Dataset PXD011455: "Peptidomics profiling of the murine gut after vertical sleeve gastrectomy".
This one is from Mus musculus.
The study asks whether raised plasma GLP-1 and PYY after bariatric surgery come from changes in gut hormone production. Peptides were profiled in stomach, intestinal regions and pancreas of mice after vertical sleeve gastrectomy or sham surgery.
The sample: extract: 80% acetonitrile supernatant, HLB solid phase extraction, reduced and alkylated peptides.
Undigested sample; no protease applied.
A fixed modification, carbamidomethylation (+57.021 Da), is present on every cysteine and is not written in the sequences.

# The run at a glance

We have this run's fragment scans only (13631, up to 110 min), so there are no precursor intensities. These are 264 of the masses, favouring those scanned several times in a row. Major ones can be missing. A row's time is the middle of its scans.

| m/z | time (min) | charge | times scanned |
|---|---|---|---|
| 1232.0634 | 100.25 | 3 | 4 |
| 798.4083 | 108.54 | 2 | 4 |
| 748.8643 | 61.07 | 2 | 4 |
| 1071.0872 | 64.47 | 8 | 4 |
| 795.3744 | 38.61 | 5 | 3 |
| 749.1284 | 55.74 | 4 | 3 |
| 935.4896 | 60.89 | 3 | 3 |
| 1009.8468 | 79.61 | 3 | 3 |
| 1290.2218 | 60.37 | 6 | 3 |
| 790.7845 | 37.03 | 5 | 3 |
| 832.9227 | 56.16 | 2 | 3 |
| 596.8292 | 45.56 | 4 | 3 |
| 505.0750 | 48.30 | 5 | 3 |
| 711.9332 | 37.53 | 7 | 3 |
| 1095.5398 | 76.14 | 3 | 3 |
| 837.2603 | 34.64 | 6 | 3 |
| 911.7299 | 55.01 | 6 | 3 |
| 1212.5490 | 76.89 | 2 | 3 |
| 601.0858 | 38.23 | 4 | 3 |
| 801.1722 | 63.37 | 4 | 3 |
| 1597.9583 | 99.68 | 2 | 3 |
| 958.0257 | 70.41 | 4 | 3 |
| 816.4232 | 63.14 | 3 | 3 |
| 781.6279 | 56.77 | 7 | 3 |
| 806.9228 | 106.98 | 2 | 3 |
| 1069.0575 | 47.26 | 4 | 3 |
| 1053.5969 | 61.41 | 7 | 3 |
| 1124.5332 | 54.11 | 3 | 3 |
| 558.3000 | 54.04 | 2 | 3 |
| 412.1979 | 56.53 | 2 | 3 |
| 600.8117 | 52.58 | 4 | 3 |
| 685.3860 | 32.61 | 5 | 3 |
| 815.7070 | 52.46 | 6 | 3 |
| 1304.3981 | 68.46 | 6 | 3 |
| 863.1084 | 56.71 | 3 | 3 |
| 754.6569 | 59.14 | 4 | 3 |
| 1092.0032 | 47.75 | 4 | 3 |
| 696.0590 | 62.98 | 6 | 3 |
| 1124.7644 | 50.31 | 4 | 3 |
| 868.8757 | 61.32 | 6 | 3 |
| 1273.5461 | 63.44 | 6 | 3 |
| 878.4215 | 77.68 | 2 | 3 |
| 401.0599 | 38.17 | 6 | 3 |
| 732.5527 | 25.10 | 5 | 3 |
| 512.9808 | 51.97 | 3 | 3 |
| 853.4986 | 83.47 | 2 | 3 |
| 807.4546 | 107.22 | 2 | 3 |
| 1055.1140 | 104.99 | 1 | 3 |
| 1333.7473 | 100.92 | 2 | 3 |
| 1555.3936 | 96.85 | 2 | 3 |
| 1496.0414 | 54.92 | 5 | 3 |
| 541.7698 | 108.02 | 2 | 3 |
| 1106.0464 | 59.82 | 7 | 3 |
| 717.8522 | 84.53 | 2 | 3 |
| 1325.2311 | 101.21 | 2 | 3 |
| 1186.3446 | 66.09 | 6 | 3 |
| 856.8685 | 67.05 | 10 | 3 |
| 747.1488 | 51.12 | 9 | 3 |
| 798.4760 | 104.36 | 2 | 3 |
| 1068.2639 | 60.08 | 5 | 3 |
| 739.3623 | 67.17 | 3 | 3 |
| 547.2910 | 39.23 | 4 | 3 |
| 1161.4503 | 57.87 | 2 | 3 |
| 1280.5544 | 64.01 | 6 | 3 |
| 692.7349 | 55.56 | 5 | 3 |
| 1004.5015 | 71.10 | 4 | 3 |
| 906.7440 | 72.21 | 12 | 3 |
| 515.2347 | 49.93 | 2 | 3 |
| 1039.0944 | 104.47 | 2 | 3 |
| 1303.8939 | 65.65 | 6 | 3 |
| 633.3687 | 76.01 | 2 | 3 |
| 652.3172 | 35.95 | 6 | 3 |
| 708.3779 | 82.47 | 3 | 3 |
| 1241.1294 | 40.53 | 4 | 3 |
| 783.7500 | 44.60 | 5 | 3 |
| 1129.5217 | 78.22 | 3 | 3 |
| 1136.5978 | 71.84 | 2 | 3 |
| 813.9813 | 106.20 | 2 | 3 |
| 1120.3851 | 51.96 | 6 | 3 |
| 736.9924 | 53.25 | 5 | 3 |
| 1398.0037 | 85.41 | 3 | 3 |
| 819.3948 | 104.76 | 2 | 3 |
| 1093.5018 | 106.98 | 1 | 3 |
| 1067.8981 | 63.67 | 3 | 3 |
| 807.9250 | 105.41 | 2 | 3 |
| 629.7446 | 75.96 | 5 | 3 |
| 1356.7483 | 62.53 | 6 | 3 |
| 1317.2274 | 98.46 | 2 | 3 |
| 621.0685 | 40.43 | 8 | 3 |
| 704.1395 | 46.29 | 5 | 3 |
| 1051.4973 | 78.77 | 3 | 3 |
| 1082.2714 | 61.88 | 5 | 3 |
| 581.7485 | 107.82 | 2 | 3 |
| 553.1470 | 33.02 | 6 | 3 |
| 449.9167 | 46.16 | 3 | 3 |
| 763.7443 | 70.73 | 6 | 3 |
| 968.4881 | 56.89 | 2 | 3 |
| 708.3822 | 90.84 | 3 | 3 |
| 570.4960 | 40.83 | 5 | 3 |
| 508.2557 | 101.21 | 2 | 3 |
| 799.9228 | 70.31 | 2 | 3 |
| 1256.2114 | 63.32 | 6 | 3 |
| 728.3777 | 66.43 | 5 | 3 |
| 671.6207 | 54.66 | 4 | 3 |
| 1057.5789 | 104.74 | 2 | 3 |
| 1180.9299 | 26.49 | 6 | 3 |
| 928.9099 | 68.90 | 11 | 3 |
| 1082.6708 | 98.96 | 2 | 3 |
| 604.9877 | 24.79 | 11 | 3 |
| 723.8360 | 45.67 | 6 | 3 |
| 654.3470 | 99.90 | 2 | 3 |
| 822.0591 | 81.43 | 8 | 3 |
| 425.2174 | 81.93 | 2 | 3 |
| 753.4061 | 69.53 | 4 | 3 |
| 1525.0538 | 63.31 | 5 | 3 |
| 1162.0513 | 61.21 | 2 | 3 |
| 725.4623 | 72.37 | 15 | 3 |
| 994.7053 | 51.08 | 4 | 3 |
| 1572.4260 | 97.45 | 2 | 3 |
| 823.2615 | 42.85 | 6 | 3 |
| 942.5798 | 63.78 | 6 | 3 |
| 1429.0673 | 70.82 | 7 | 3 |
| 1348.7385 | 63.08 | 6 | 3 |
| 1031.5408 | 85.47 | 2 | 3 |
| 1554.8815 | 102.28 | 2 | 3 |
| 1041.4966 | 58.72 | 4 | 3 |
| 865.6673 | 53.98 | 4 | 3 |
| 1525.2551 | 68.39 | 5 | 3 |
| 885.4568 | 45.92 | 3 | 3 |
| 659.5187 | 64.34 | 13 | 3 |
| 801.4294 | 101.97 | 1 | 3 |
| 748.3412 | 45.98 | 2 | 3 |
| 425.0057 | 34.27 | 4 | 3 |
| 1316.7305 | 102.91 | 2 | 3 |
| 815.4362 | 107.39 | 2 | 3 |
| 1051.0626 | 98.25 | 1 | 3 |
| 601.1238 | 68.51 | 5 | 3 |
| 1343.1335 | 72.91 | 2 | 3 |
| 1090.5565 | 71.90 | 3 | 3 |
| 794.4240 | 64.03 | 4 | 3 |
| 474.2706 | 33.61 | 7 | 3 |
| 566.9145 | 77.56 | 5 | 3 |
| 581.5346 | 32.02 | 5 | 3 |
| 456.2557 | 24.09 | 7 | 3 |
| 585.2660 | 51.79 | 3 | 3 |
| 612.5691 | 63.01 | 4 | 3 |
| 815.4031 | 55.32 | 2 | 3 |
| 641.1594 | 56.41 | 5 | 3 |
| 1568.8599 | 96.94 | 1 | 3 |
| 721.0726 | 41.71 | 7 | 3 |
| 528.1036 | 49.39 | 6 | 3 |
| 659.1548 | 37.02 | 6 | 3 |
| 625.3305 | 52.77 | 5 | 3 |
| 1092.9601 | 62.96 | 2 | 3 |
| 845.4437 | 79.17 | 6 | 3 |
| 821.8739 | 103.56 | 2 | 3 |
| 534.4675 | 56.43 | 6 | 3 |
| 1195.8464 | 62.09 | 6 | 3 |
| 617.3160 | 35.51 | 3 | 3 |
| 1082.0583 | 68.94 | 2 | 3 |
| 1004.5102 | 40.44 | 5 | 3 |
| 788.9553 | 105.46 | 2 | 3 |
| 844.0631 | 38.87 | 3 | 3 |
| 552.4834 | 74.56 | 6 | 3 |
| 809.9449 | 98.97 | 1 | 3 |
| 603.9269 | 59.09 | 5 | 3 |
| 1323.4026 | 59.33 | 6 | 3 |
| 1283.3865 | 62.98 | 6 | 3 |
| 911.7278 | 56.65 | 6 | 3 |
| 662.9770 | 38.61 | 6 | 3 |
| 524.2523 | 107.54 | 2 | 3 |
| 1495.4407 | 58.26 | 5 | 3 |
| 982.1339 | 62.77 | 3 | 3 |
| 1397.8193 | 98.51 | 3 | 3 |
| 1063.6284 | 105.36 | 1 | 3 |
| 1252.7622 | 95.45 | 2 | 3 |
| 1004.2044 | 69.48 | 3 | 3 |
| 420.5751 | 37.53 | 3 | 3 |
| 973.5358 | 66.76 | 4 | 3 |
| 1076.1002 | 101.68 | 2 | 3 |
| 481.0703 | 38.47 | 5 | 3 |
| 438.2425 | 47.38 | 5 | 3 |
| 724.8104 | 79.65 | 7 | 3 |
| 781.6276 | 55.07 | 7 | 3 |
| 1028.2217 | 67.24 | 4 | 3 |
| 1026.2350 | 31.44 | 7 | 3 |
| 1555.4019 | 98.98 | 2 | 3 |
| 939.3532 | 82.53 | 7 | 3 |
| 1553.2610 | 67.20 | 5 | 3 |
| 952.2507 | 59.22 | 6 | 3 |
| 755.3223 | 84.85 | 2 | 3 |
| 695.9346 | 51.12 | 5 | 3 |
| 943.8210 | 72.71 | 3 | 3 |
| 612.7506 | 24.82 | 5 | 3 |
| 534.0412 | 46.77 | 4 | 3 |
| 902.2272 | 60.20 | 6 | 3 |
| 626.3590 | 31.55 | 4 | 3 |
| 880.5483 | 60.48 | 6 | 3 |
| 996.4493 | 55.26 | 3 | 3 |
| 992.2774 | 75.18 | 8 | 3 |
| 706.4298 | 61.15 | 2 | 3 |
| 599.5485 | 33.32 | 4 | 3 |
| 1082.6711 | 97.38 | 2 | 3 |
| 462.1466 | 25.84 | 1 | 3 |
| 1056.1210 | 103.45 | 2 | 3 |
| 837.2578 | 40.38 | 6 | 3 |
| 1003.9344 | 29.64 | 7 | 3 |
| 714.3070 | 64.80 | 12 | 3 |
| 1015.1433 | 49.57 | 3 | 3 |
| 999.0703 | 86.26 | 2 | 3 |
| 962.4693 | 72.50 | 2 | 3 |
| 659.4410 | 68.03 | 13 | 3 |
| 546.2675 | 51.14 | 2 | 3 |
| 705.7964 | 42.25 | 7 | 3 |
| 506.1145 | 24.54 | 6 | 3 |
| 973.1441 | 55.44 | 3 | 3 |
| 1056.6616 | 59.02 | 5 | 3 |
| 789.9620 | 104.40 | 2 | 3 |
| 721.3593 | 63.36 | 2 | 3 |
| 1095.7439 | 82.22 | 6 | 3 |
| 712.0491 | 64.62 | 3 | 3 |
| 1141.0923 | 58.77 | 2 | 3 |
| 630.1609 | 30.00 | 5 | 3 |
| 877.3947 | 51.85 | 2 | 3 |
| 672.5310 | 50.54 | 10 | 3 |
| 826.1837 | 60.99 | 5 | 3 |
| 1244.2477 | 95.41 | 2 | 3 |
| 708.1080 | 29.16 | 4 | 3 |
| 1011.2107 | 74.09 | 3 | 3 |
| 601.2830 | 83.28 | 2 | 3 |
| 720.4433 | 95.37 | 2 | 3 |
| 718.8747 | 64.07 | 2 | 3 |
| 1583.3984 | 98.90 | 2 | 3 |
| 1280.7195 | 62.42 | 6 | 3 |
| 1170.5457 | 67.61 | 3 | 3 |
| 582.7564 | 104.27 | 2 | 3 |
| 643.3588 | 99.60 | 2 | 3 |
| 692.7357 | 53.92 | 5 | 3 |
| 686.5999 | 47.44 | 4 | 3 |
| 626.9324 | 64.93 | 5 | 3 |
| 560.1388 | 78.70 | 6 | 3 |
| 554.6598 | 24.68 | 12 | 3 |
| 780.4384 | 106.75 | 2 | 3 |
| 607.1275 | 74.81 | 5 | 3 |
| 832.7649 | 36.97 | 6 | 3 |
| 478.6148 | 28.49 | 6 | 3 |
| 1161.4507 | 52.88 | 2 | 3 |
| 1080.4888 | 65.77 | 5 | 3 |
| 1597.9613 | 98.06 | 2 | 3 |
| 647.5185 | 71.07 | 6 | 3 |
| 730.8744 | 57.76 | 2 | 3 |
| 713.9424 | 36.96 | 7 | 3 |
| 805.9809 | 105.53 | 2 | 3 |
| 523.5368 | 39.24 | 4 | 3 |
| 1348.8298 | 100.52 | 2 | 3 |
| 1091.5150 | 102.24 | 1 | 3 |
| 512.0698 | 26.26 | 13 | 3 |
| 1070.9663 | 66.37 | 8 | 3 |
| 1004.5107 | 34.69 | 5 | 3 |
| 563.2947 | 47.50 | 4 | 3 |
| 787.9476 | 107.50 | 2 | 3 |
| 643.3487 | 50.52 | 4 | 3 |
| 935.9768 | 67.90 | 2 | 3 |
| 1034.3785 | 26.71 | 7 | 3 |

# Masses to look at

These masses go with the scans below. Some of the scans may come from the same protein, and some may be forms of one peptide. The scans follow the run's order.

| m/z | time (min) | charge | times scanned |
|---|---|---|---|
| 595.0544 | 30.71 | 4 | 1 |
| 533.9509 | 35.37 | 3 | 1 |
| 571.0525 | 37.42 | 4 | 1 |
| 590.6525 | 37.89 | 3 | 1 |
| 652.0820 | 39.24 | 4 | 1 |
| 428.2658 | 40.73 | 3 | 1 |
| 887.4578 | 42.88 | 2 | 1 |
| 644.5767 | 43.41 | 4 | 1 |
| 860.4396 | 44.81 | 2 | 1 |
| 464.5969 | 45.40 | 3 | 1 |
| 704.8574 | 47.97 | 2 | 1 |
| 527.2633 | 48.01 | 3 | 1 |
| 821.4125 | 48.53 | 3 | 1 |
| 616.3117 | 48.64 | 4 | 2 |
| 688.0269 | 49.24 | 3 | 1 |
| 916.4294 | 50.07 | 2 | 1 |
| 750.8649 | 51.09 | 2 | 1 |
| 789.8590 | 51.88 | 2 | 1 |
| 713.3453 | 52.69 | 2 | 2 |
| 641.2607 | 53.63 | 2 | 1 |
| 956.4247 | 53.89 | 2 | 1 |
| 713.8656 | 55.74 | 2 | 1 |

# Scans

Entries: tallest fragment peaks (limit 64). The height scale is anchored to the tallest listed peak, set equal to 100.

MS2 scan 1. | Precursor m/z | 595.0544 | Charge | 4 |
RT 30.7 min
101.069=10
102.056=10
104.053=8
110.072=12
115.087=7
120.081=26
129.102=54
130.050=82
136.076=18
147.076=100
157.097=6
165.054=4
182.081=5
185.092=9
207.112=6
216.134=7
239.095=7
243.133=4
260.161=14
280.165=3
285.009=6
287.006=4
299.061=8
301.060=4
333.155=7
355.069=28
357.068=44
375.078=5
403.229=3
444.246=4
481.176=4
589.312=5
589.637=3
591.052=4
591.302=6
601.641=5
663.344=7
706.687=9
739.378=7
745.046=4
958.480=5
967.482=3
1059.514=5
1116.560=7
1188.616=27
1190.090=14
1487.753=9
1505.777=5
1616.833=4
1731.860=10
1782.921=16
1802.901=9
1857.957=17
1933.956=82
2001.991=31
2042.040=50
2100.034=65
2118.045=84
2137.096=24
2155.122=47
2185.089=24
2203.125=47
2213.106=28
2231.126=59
Match: FSKKSCIVHRMNKDAMPSLQ, 90%
Source protein: Gastrokine-1 (Gkn1, Q9CR36)
Assignments: 104.053 [imm M]; 110.072 [imm H]; 120.081 [imm F]; 130.050 [y1-NH3]; 147.076 [y1]; 157.097 [int. PS-CO]; 185.092 [int. PS]; 207.112 [a2]; 216.134 [int. SK]; 243.133 [y2-NH3]; 260.161 [y2]; 444.246 [y4]; 601.641 [b15(3+)]; 706.687 [b18(3+)]; 958.480 [b16-H2O(2+)]; 967.482 [b16(2+)]; 1059.514 [b18(2+)]; 1616.833 [b13]; 1731.860 [b14]; 1802.901 [b15]; 1933.956 [b16]; 2100.034 [b18-H2O]; 2118.045 [b18]; 2203.125 [a19]; 2213.106 [b19-H2O]; 2231.126 [b19]

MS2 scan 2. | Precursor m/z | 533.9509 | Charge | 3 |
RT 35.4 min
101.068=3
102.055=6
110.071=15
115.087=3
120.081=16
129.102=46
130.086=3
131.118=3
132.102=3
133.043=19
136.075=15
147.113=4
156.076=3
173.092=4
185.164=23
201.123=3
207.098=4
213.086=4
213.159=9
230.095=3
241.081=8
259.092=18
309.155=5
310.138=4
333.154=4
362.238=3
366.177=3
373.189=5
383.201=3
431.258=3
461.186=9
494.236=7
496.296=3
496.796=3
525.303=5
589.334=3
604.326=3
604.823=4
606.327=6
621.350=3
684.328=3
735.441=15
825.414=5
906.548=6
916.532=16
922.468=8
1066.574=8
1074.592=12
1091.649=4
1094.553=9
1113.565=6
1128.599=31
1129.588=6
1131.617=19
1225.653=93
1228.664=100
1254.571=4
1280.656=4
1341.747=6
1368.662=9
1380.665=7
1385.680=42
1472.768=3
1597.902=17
Match: EEIPGPNQPLYSKK, 99%
Source protein: Gastrokine-1 (Gkn1, Q9CR36)
Assignments: 102.055 [a1]; 129.102 [y1-H2O]; 130.086 [y1-NH3]; 136.075 [imm Y]; 147.113 [y1]; 241.081 [b2-H2O]; 259.092 [b2]; 362.238 [y3]; 366.177 [int. PGPN]; 494.236 [int. PGPNQ]; 525.303 [y4]; 589.334 [int. PLYSK]; 606.327 [y11-NH3(2+)]; 735.441 [y6]; 1074.592 [y9]; 1131.617 [y10]; 1228.664 [y11]; 1341.747 [y12]

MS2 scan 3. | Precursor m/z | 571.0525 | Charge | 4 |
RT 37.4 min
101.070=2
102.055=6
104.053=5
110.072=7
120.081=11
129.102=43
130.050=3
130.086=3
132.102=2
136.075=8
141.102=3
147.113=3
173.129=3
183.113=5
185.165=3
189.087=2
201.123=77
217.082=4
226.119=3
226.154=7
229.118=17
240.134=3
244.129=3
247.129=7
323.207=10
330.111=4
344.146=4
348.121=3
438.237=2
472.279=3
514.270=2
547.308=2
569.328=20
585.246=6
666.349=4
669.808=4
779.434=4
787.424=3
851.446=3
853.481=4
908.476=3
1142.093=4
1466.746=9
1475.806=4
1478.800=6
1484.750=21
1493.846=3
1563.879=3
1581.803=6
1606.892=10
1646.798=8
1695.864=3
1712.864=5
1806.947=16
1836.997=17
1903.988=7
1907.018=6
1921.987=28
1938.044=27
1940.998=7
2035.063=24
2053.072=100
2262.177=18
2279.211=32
Match: DLDTMVKEQKGKGPGGAPPKDL, 99%
Source protein: Gastrokine-1 (Gkn1, Q9CR36)
Assignments: 101.070 [imm Q]; 102.055 [imm E]; 104.053 [imm M]; 132.102 [y1]; 189.087 [int. DT-CO]; 201.123 [a2]; 217.082 [int. DT]; 226.119 [int. GAP]; 226.154 [int. PK]; 229.118 [b2]; 244.129 [int. KD]; 247.129 [y2]; 323.207 [int. PPK]; 330.111 [int. DTM-H2O]; 344.146 [b3]; 348.121 [int. DTM]; 438.237 [int. PPKD]; 472.279 [y4]; 547.308 [y12(2+)]; 569.328 [y5]; 853.481 [y17(2+)]; 908.476 [y10]; 1478.800 [y15]; 1606.892 [y16]; 1712.864 [b17]; 1836.997 [y18]; 1938.044 [y19]; 2035.063 [b20]; 2053.072 [y20]

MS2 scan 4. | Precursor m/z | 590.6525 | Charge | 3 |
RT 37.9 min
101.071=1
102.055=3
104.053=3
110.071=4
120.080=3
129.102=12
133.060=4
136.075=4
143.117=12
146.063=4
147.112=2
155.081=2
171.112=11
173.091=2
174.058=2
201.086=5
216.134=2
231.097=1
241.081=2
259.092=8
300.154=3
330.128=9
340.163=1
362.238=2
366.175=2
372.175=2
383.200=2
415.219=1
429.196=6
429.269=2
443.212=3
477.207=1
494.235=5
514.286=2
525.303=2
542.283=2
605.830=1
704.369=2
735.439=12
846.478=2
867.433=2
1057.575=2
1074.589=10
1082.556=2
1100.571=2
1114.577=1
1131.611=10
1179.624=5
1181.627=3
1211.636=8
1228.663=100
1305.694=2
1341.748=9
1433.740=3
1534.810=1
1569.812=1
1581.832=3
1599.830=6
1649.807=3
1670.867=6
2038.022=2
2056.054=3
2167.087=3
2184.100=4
Relative to scan 2, this peptide measures about 170.10 Da heavier. Recurring here: scan 2's y1, y3, y4, y6, y9, y10, y11 and y12. Shifted by that mass: that scan's b2 to 429.196 (b4 here).
Match: VAEEIPGPNQPLYSKK, 99%
Source protein: Gastrokine-1 (Gkn1, Q9CR36)
Assignments: 101.071 [imm Q]; 102.055 [imm E]; 129.102 [y1-H2O]; 136.075 [imm Y]; 143.117 [a2]; 147.112 [y1]; 155.081 [int. PG]; 171.112 [b2]; 173.091 [int. AE-CO]; 201.086 [int. AE]; 216.134 [int. SK]; 231.097 [int. EE-CO]; 241.081 [int. EE-H2O]; 259.092 [int. EE]; 300.154 [b3]; 330.128 [int. AEE]; 340.163 [int. PNQ]; 362.238 [y3]; 366.175 [int. PGPN]; 372.175 [int. EEI]; 429.196 [b4]; 443.212 [int. AEEI]; 494.235 [int. PGPNQ]; 514.286 [a5]; 525.303 [y4]; 542.283 [b5]; 605.830 [y11-H2O(2+)]; 735.439 [y6]; 1074.589 [y9]; 1114.577 [y10-NH3]; 1131.611 [y10]; 1211.636 [y11-NH3]; 1228.663 [y11]; 1341.748 [y12]; 1581.832 [y14-H2O]; 1599.830 [y14]; 1670.867 [y15]

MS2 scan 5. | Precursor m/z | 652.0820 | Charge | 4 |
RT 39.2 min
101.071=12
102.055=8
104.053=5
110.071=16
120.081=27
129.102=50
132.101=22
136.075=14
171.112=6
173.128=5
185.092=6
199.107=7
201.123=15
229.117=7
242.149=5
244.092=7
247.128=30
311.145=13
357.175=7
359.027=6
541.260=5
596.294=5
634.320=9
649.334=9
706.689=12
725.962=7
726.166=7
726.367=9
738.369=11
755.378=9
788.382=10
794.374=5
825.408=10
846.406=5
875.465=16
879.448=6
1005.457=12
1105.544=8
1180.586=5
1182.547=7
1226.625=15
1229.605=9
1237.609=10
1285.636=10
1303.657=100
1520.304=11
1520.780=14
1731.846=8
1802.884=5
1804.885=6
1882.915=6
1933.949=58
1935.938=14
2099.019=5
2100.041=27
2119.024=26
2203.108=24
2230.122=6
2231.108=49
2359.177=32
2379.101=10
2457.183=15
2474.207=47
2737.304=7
Relative to scan 1, the neutral mass is about 228.11 Da heavier. The peaks in common include that scan's b14, b15, b16, b18(3+) and b19.
Match: FSKKSCIVHRMNKDAMPSLQDL, 90%
Source protein: Gastrokine-1 (Gkn1, Q9CR36)
Assignments: 101.071 [imm Q]; 104.053 [imm M]; 110.071 [imm H]; 120.081 [imm F]; 132.101 [y1]; 173.128 [int. SL-CO]; 185.092 [int. PS]; 201.123 [int. SL]; 229.117 [y2-H2O]; 242.149 [int. LQ]; 244.092 [int. QD]; 247.128 [y2]; 357.175 [y3-H2O]; 541.260 [int. PSLQD]; 706.689 [b18(3+)]; 738.369 [b6]; 825.408 [b21(3+)]; 1226.625 [b10-NH3]; 1229.605 [y21(2+)]; 1237.609 [b21(2+)]; 1731.846 [b14]; 1802.884 [b15]; 1933.949 [b16]; 2100.041 [b18-H2O]; 2203.108 [a19]; 2231.108 [b19]; 2359.177 [b20]; 2457.183 [b21-NH3]; 2474.207 [b21]

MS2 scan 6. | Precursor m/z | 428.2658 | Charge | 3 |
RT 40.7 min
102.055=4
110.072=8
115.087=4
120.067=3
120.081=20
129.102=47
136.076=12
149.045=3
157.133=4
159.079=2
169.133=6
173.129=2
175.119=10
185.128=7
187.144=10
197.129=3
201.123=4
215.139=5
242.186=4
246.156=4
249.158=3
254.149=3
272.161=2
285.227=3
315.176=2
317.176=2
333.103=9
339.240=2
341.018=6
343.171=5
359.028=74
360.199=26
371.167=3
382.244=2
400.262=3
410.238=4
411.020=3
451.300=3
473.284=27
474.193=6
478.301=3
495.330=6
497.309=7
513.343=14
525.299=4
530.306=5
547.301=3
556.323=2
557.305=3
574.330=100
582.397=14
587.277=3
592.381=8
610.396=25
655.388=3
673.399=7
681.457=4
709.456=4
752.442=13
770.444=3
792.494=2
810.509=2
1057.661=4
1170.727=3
Match: IKLASPVTLNAR, 98%
Source protein: Trypsin-4 (Try4, Q9R0T7) (or a close relative)
Assignments: 157.133 [int. LA-CO]; 169.133 [b3-H2O(2+)]; 173.129 [int. VT-CO]; 175.119 [y1]; 185.128 [int. LA]; 187.144 [int. TL-CO]; 197.129 [int. PV]; 201.123 [int. VT]; 215.139 [int. TL]; 242.186 [b2]; 246.156 [y2]; 254.149 [int. LAS-H2O]; 272.161 [int. LAS]; 343.171 [y3-NH3]; 360.199 [y3]; 473.284 [y4]; 495.330 [b5-H2O]; 513.343 [b5]; 525.299 [int. PVTLN]; 556.323 [y5-H2O]; 557.305 [y5-NH3]; 574.330 [y5]; 582.397 [a6]; 592.381 [b6-H2O]; 610.396 [b6]; 655.388 [y6-H2O]; 673.399 [y6]; 709.456 [b7]; 752.442 [y7-H2O]; 770.444 [y7]; 792.494 [b8-H2O]; 810.509 [b8]

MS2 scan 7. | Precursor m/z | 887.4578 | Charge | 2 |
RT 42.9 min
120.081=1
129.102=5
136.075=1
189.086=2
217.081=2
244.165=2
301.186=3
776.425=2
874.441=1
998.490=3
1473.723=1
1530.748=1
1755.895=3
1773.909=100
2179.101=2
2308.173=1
Match: SVNPTRVEDLNTFGPK, 60%
Source protein: Gastrokine-1 (Gkn1, Q9CR36), if the peptide is right
Assignments: 120.081 [imm F]; 129.102 [y1-H2O]; 244.165 [y2]; 301.186 [y3]; 776.425 [y7]; 998.490 [b9]; 1473.723 [b13]; 1530.748 [b14]; 1773.909 [parent]

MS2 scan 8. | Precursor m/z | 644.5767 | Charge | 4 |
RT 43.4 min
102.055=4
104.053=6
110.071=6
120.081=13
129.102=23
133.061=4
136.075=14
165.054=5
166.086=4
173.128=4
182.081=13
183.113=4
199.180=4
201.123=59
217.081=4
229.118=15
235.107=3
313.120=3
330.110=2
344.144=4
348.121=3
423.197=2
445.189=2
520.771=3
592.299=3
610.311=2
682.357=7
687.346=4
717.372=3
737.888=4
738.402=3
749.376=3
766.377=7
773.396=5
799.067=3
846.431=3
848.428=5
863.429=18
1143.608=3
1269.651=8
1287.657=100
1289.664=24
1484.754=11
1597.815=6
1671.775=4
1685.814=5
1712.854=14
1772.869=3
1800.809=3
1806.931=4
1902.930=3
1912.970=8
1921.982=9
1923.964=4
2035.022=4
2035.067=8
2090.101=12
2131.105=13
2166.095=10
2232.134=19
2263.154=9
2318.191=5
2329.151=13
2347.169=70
Compared with scan 3, this peptide measures about 294.10 Da heavier. Shared peaks include scan 3's b2, b3, b17 and b20. Moved by the same mass: that scan's y4 to 766.377 (y6 here), y5 to 863.429 (y7 here), y15 to 1772.869 (y17 here), y18 to 2131.105 (y20 here), y19 to 2232.134 (y21 here).
Match: DLDTMVKEQKGKGPGGAPPKDLMY, 90%
Source protein: Gastrokine-1 (Gkn1, Q9CR36)
Assignments: 102.055 [imm E]; 104.053 [imm M]; 136.075 [imm Y]; 182.081 [y1]; 201.123 [a2]; 217.081 [int. DT]; 229.118 [b2]; 313.120 [y2]; 330.110 [int. DTM-H2O]; 344.144 [b3]; 348.121 [int. DTM]; 445.189 [b4]; 682.357 [int. PPKDLM]; 687.346 [b12(2+)]; 717.372 [b21(3+)]; 766.377 [y6]; 848.428 [b17-NH3(2+)]; 863.429 [y7]; 1712.854 [b17]; 1772.869 [y17]; 2035.067 [b20]; 2131.105 [y20]; 2232.134 [y21]; 2263.154 [b22]; 2329.151 [y22-H2O]; 2347.169 [y22]

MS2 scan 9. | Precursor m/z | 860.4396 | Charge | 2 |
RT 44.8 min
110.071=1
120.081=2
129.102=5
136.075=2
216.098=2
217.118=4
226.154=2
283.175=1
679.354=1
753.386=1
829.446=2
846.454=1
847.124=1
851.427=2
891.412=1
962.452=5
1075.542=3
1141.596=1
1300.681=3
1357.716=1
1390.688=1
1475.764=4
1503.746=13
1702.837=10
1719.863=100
Match: NTFGPKIAGMCRGIPT, 99%
Source protein: Gastrokine-1 (Gkn1, Q9CR36)
Assignments: 120.081 [imm F]; 216.098 [b2]; 217.118 [y2]; 283.175 [int. GPK]; 679.354 [y13(2+)]; 829.446 [b8]; 851.427 [parent-H2O(2+)]; 891.412 [y8]; 962.452 [y9]; 1075.542 [y10]; 1300.681 [y12]; 1357.716 [y13]; 1390.688 [b13]; 1475.764 [a14]; 1503.746 [b14]; 1719.863 [parent]

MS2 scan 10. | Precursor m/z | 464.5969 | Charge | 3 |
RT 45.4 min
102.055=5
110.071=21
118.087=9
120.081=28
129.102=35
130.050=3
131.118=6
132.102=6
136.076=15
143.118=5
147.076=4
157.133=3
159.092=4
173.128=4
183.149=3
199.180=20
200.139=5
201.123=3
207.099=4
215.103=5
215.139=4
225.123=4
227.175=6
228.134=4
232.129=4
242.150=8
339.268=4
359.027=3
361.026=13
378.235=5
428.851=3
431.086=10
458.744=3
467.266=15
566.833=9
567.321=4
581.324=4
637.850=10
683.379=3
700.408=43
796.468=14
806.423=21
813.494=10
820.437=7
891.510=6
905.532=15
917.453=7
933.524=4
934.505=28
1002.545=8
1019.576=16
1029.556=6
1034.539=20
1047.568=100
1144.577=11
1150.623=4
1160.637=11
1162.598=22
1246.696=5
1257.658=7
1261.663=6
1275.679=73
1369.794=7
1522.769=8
Match: IQVRLGEHNINV, 99%
Source protein: Trypsin-4 (Try4, Q9R0T7) (or a close relative)
Assignments: 102.055 [imm E]; 110.071 [imm H]; 118.087 [y1]; 215.103 [y2-NH3]; 225.123 [b2-NH3]; 232.129 [y2]; 242.150 [b2]; 467.266 [b8(2+)]; 637.850 [b11(2+)]; 796.468 [b7]; 905.532 [a8]; 933.524 [b8]; 1019.576 [a9]; 1029.556 [b9-H2O]; 1034.539 [y9-NH3]; 1047.568 [b9]; 1150.623 [y10]; 1257.658 [b11-NH3]; 1261.663 [y11-NH3]

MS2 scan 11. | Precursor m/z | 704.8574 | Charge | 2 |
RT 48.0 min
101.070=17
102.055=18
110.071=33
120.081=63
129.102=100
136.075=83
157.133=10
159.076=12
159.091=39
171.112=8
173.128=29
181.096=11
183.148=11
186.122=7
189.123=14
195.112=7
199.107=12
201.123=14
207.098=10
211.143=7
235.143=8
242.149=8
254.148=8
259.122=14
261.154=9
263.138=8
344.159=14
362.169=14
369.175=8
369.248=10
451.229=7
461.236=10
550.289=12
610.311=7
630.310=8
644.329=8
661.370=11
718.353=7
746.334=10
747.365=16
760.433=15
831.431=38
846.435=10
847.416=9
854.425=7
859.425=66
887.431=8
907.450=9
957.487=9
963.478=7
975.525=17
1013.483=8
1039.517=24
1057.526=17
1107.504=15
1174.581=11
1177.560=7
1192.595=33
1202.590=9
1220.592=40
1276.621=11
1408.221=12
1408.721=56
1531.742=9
Match: IAGMCRGIPTYVA, 90%
Source protein: Gastrokine-1 (Gkn1, Q9CR36)
Assignments: 136.075 [imm Y]; 157.133 [a2]; 171.112 [y2-H2O]; 189.123 [y2]; 242.149 [b3]; 344.159 [int. PTY-H2O]; 362.169 [int. PTY]; 461.236 [int. PTYV]; 550.289 [y5]; 831.431 [a8]; 859.425 [b8]; 1039.517 [b10-H2O]; 1057.526 [b10]; 1192.595 [a11]; 1220.592 [b11]

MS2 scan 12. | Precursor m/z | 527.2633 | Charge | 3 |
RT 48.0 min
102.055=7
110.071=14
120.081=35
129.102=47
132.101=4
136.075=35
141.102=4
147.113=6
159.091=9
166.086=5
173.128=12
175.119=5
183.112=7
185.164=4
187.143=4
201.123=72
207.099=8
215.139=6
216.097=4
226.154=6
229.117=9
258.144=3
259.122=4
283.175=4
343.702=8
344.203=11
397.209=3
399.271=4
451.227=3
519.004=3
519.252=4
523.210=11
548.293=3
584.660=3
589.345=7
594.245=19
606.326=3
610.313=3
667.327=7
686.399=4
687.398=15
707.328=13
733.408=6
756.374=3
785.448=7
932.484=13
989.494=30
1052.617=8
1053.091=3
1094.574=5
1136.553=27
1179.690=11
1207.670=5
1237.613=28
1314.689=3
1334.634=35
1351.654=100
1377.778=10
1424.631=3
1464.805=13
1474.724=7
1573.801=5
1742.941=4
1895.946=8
Match: DLNTFGPKIAGMCR, 99%
Source protein: Gastrokine-1 (Gkn1, Q9CR36)
Assignments: 120.081 [imm F]; 175.119 [y1]; 201.123 [a2]; 216.097 [int. NT]; 226.154 [int. PK]; 229.117 [b2]; 283.175 [int. GPK]; 523.210 [y4]; 594.245 [y5]; 667.327 [y12-H2O(2+)]; 707.328 [y6]; 932.484 [y8]; 989.494 [y9]; 1136.553 [y10]; 1237.613 [y11]; 1334.634 [y12-NH3]; 1351.654 [y12]

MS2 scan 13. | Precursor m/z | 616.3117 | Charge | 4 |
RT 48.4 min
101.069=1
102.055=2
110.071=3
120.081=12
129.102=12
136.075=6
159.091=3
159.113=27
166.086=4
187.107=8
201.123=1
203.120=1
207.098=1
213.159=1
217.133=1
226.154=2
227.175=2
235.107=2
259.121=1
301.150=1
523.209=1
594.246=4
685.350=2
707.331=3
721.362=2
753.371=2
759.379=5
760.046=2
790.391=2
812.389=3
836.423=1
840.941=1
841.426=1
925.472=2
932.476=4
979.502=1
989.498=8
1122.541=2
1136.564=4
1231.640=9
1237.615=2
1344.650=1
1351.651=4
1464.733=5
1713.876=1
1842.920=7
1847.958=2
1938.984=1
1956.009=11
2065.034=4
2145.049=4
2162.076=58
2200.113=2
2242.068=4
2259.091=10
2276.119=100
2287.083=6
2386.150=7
Relative to scan 12, the neutral mass is about 882.45 Da heavier. The peaks in common include scan 12's y4, y5, y6, y8, y9, y10, y11 and y12.
Match: SVNPTRVEDLNTFGPKIAGMCR, 99%
Source protein: Gastrokine-1 (Gkn1, Q9CR36)
Assignments: 102.055 [imm E]; 120.081 [imm F]; 159.113 [a2]; 187.107 [b2]; 226.154 [int. PK]; 301.150 [b3]; 523.209 [y4]; 594.246 [y5]; 707.331 [y6]; 721.362 [y19(3+)]; 759.379 [y20(3+)]; 790.391 [y14(2+)]; 932.476 [y8]; 989.498 [y9]; 1136.564 [y10]; 1237.615 [y11]; 1351.651 [y12]; 1464.733 [y13]; 2065.034 [y18]; 2145.049 [y19-NH3]; 2162.076 [y19]; 2259.091 [y20-NH3]; 2276.119 [y20]

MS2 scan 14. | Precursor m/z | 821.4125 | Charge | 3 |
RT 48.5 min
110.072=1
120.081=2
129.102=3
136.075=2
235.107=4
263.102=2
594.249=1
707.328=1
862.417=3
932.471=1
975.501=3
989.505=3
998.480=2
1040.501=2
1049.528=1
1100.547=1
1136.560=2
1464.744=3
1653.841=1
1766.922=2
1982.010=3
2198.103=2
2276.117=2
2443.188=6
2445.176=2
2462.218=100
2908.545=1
Same neutral mass as scan 13, at another charge and at about the same time. Recurring here: scan 13's y5, y6, y8, y9, y10, y13 and y20.
Match: SVNPTRVEDLNTFGPKIAGMCR, 90%
Source protein: Gastrokine-1 (Gkn1, Q9CR36)
Assignments: 120.081 [imm F]; 594.249 [y5]; 707.328 [y6]; 932.471 [y8]; 989.505 [y9]; 998.480 [b9]; 1136.560 [y10]; 1464.744 [y13]; 2276.117 [y20]; 2462.218 [parent]

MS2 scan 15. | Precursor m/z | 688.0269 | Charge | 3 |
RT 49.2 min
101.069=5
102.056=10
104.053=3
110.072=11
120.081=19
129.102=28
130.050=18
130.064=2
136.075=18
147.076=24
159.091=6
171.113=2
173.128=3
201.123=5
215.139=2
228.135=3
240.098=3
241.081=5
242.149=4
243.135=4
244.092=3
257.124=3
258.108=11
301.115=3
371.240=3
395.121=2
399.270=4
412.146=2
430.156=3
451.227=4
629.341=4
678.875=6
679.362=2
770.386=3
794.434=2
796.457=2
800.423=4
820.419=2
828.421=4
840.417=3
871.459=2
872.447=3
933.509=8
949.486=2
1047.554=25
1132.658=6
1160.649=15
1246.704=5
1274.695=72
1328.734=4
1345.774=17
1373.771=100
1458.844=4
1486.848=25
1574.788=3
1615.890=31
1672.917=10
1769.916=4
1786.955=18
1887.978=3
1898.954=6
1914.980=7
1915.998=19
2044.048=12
Match: IQVRLGEHNINVLEGNEQ, 99%
Source protein: Trypsin-4 (Try4, Q9R0T7) (or a close relative)
Assignments: 102.056 [imm E]; 110.072 [imm H]; 130.050 [y1-NH3]; 147.076 [y1]; 171.113 [int. LG]; 215.139 [int. LE-CO]; 228.135 [int. QV]; 242.149 [b2]; 243.135 [int. LE]; 244.092 [int. NE]; 258.108 [y2-H2O]; 301.115 [int. EGN]; 430.156 [y4-NH3]; 629.341 [b11-NH3(2+)]; 678.875 [b12-NH3(2+)]; 1132.658 [a10]; 1160.649 [b10]; 1246.704 [a11]; 1274.695 [b11]; 1345.774 [a12]; 1373.771 [b12]; 1458.844 [a13]; 1486.848 [b13]; 1615.890 [b14]; 1672.917 [b15]; 1769.916 [b16-NH3]; 1786.955 [b16]; 1898.954 [b17-NH3]; 1915.998 [b17]

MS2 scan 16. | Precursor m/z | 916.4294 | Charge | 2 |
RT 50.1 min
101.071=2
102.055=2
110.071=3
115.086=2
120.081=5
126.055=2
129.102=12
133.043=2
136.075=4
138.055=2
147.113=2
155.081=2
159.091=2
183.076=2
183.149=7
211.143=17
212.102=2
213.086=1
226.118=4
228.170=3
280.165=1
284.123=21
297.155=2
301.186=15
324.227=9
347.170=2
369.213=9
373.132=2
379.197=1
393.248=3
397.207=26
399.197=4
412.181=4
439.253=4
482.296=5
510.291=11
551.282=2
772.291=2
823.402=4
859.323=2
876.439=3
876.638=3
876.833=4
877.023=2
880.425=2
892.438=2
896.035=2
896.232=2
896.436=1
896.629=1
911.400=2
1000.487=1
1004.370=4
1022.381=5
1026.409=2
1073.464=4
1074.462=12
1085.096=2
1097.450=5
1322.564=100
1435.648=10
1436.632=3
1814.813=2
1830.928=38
Match: DAPLLPQADCEASYPGK, 99%
Source protein: Trypsin-4 (Try4, Q9R0T7) (or a close relative)
Assignments: 101.071 [imm Q]; 102.055 [imm E]; 129.102 [y1-H2O]; 133.043 [imm C(cam)]; 136.075 [imm Y]; 147.113 [y1]; 155.081 [int. PG]; 183.149 [int. PL-CO]; 211.143 [int. PL]; 226.118 [int. PQ]; 284.123 [b3]; 297.155 [int. PQA]; 301.186 [y3]; 324.227 [int. PLL]; 369.213 [a4]; 379.197 [b4-H2O]; 397.207 [b4]; 412.181 [int. PQAD]; 482.296 [a5]; 510.291 [b5]; 551.282 [y5]; 823.402 [y15(2+)]; 1026.409 [y9]; 1097.450 [y10]; 1322.564 [y12]; 1435.648 [y13]

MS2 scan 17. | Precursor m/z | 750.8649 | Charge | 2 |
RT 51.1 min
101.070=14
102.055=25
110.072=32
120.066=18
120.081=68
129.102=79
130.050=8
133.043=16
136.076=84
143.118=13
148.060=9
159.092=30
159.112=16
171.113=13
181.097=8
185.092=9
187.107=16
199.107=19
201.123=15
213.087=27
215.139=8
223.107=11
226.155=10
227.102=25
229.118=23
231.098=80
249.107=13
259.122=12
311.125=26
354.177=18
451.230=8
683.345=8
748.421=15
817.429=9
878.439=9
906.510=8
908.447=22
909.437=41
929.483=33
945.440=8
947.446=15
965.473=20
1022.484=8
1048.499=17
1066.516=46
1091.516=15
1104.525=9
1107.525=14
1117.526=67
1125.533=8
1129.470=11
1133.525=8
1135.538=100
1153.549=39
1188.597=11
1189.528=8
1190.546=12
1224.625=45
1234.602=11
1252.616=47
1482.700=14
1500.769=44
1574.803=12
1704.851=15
Match: ILRMSFCGTSVET, 99%
Source protein: Gastrokine-1 (Gkn1, Q9CR36)
Assignments: 102.055 [y1-H2O]; 120.066 [y1]; 120.081 [imm F]; 133.043 [imm C(cam)]; 231.098 [y2-H2O]; 249.107 [y2]; 748.421 [b6]; 908.447 [b7]; 965.473 [b8]; 1048.499 [b9-H2O]; 1066.516 [b9]; 1135.538 [b10-H2O]; 1153.549 [b10]; 1224.625 [a11]; 1234.602 [b11-H2O]; 1252.616 [b11]

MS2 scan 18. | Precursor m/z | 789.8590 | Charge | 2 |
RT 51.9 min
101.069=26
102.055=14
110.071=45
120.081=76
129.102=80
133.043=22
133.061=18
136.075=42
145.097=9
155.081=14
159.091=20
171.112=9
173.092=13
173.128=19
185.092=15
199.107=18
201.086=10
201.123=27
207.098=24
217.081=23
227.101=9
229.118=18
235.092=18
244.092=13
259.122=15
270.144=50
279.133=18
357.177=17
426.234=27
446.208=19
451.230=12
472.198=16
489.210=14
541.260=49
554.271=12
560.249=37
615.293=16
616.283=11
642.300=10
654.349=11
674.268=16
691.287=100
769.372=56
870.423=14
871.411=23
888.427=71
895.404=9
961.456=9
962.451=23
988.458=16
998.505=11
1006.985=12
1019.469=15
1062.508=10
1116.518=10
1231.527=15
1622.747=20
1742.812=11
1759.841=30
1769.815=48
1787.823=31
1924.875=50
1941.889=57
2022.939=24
Match: MNKDAMPSLQDLDT, 99%
Source protein: Gastrokine-1 (Gkn1, Q9CR36)
Assignments: 102.055 [y1-H2O]; 217.081 [y2-H2O]; 235.092 [y2]; 357.177 [int. LQD]; 426.234 [int. PSLQ]; 446.208 [int. KDAM]; 489.210 [b4]; 541.260 [int. PSLQD]; 560.249 [b5]; 616.283 [b11(2+)]; 654.349 [int. PSLQDL]; 674.268 [b6-NH3]; 691.287 [b6]; 870.423 [y8-H2O]; 871.411 [y8-NH3]; 888.427 [y8]; 988.458 [b9]; 1019.469 [y9]; 1116.518 [b10]; 1231.527 [b11]

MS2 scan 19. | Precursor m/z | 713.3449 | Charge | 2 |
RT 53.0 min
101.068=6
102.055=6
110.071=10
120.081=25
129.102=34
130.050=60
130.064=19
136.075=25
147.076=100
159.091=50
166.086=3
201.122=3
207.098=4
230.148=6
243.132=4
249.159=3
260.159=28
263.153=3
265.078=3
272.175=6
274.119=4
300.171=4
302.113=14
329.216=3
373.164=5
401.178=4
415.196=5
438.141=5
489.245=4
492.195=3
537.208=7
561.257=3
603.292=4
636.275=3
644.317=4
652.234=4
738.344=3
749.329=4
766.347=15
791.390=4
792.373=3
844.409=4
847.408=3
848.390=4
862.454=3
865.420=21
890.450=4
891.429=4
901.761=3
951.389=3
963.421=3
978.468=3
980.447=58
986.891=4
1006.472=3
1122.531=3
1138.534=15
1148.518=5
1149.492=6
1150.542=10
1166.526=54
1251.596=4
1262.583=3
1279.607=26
Match: TKVCNYVDWIQ, 99%
Source protein: Trypsin-4 (Try4, Q9R0T7) (or a close relative)
Assignments: 130.050 [y1-NH3]; 136.075 [imm Y]; 147.076 [y1]; 159.091 [imm W]; 230.148 [b2]; 243.132 [y2-NH3]; 260.159 [y2]; 272.175 [int. WI-CO]; 274.119 [int. DW-CO]; 300.171 [int. WI]; 302.113 [int. DW]; 329.216 [b3]; 401.178 [int. VDW]; 415.196 [int. DWI]; 438.141 [int. CNY]; 489.245 [b4]; 537.208 [int. VCNY]; 561.257 [y4]; 603.292 [b5]; 749.329 [b6-NH3]; 766.347 [b6]; 847.408 [b7-H2O]; 848.390 [b7-NH3]; 865.420 [b7]; 963.421 [b8-NH3]; 980.447 [b8]; 1138.534 [a9]; 1148.518 [b9-H2O]; 1149.492 [b9-NH3]; 1166.526 [b9]; 1262.583 [b10-NH3]; 1279.607 [b10]

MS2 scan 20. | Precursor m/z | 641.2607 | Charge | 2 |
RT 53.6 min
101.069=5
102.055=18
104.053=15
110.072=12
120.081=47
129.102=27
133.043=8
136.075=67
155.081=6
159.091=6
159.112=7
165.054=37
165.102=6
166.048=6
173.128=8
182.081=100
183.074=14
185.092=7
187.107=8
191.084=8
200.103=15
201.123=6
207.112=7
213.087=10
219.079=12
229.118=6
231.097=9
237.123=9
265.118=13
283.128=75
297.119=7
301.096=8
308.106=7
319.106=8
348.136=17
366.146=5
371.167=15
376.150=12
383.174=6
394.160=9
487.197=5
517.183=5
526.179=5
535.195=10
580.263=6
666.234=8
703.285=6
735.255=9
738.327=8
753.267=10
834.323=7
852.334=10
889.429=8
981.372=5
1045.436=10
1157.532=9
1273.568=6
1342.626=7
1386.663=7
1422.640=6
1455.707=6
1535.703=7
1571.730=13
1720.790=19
Match: MSFCGTSVETY, 98%
Source protein: Gastrokine-1 (Gkn1, Q9CR36)
Assignments: 102.055 [imm E]; 104.053 [imm M]; 120.081 [imm F]; 133.043 [imm C(cam)]; 136.075 [imm Y]; 159.112 [int. SV-CO]; 182.081 [y1]; 187.107 [int. SV]; 191.084 [a2]; 201.123 [int. VE-CO]; 213.087 [int. ET-H2O]; 219.079 [b2]; 229.118 [int. VE]; 231.097 [int. ET]; 265.118 [y2-H2O]; 283.128 [y2]; 301.096 [int. CGT-H2O]; 308.106 [int. FC]; 319.106 [int. CGT]; 348.136 [b3-H2O]; 366.146 [b3]; 394.160 [y3-H2O]; 526.179 [b4]; 580.263 [y5-H2O]; 666.234 [b6-H2O]; 738.327 [y7-H2O]; 753.267 [b7-H2O]; 852.334 [b8-H2O]; 981.372 [b9-H2O]; 1045.436 [y9-H2O]

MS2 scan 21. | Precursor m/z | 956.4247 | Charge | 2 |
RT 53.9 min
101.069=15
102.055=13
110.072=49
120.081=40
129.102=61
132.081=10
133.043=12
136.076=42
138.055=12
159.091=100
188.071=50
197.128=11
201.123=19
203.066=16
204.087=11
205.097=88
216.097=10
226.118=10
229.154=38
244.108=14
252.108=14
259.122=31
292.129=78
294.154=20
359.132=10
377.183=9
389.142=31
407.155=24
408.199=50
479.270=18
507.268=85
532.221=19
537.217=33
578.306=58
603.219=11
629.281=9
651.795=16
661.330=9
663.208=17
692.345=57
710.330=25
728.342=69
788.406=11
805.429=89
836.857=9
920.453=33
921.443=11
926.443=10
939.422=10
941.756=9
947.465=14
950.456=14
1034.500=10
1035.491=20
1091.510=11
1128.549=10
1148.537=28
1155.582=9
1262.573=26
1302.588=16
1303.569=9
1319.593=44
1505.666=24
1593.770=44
Match: GVHNVANIDNNNGWDSW, 99%
Source protein: Gastrokine-1 (Gkn1, Q9CR36)
Assignments: 110.072 [imm H]; 129.102 [a2]; 159.091 [imm W]; 203.066 [int. DS]; 205.097 [y1]; 244.108 [int. GW]; 252.108 [int. HN]; 292.129 [y2]; 294.154 [b3]; 359.132 [int. GWD]; 389.142 [y3-H2O]; 407.155 [y3]; 408.199 [b4]; 479.270 [a5]; 507.268 [b5]; 578.306 [b6]; 651.795 [b13-NH3(2+)]; 692.345 [b7]; 788.406 [b8-NH3]; 805.429 [b8]; 920.453 [b9]; 1034.500 [b10]; 1148.537 [b11]; 1262.573 [b12]; 1302.588 [b13-NH3]; 1319.593 [b13]; 1505.666 [b14]

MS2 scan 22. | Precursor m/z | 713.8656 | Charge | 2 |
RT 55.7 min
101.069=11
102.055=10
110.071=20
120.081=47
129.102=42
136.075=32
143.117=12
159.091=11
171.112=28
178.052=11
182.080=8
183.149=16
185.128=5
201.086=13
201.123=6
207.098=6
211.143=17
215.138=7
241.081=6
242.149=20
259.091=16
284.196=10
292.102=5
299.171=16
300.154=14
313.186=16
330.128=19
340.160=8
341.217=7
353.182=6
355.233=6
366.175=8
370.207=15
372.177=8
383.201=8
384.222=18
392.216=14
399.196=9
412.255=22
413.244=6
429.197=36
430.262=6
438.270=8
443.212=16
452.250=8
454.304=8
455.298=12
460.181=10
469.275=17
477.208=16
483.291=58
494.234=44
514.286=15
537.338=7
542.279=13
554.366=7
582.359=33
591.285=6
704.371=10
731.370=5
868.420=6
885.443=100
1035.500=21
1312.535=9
Against scan 4, this peptide measures about 343.22 Da lighter. The peaks in common include scan 4's b2, b3, b4 and b5. Shifted by that mass: that scan's y4 to 182.080 (y1 here), y6 to 392.216 (y3 here), y9 to 731.370 (y6 here), y11 to 885.443 (y8 here).
Match: VAEEIPGPNQPLY, 99%
Source protein: Gastrokine-1 (Gkn1, Q9CR36)
Assignments: 101.069 [imm Q]; 102.055 [imm E]; 136.075 [imm Y]; 143.117 [a2]; 171.112 [b2]; 182.080 [y1]; 300.154 [b3]; 330.128 [int. AEE]; 340.160 [int. PNQ]; 366.175 [int. PGPN]; 372.177 [int. EEI]; 392.216 [y3]; 429.197 [b4]; 443.212 [int. AEEI]; 494.234 [int. PGPNQ]; 514.286 [a5]; 542.279 [b5]; 591.285 [int. PGPNQP]; 731.370 [y6]; 868.420 [y8-NH3]; 885.443 [y8]; 1035.500 [b10]

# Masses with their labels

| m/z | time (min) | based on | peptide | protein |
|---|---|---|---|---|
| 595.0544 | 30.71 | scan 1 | FSKKSCIVHRMNKDAMPSLQ | Gkn1 |
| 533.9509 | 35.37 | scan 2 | EEIPGPNQPLYSKK | Gkn1 |
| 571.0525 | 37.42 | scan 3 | DLDTMVKEQKGKGPGGAPPKDL | Gkn1 |
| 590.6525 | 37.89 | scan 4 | VAEEIPGPNQPLYSKK | Gkn1 |
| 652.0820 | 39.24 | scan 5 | FSKKSCIVHRMNKDAMPSLQDL | Gkn1 |
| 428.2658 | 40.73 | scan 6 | IKLASPVTLNAR | Try4 (or a close relative) |
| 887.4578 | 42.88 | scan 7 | SVNPTRVEDLNTFGPK (uncertain) | Gkn1, if the peptide is right |
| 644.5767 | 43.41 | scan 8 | DLDTMVKEQKGKGPGGAPPKDLMY | Gkn1 |
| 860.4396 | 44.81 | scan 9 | NTFGPKIAGMCRGIPT | Gkn1 |
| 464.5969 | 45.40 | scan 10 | IQVRLGEHNINV | Try4 (or a close relative) |
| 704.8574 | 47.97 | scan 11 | IAGMCRGIPTYVA | Gkn1 |
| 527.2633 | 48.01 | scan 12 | DLNTFGPKIAGMCR | Gkn1 |
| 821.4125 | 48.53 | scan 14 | SVNPTRVEDLNTFGPKIAGMCR | Gkn1 |
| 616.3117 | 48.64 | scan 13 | SVNPTRVEDLNTFGPKIAGMCR | Gkn1 |
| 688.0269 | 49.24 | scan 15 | IQVRLGEHNINVLEGNEQ | Try4 (or a close relative) |
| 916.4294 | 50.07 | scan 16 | DAPLLPQADCEASYPGK | Try4 (or a close relative) |
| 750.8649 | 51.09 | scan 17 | ILRMSFCGTSVET | Gkn1 |
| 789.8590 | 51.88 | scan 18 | MNKDAMPSLQDLDT | Gkn1 |
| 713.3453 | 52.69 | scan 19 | TKVCNYVDWIQ | Try4 (or a close relative) |
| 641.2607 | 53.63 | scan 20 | MSFCGTSVETY | Gkn1 |
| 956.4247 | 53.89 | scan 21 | GVHNVANIDNNNGWDSW | Gkn1 |
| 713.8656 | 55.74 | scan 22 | VAEEIPGPNQPLY | Gkn1 |

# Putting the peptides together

- Scans 1, 2, 3, 4, 5, 8, 9, 11, 12, 13, 14, 17, 18, 20, 21 and 22: 15 peptides of Gastrokine-1 (Gkn1, Q9CR36). These scans cover residues 44-60, 76-162 and 171-184 of its 184 residues. Scan 7 may belong here too.
- Scans 6, 10, 15, 16 and 19: 5 peptides of Trypsin-4 (Try4, Q9R0T7). These scans cover residues 69-86, 111-122, 162-178 and 230-240 of its 246 residues. Each could also come from a close relative.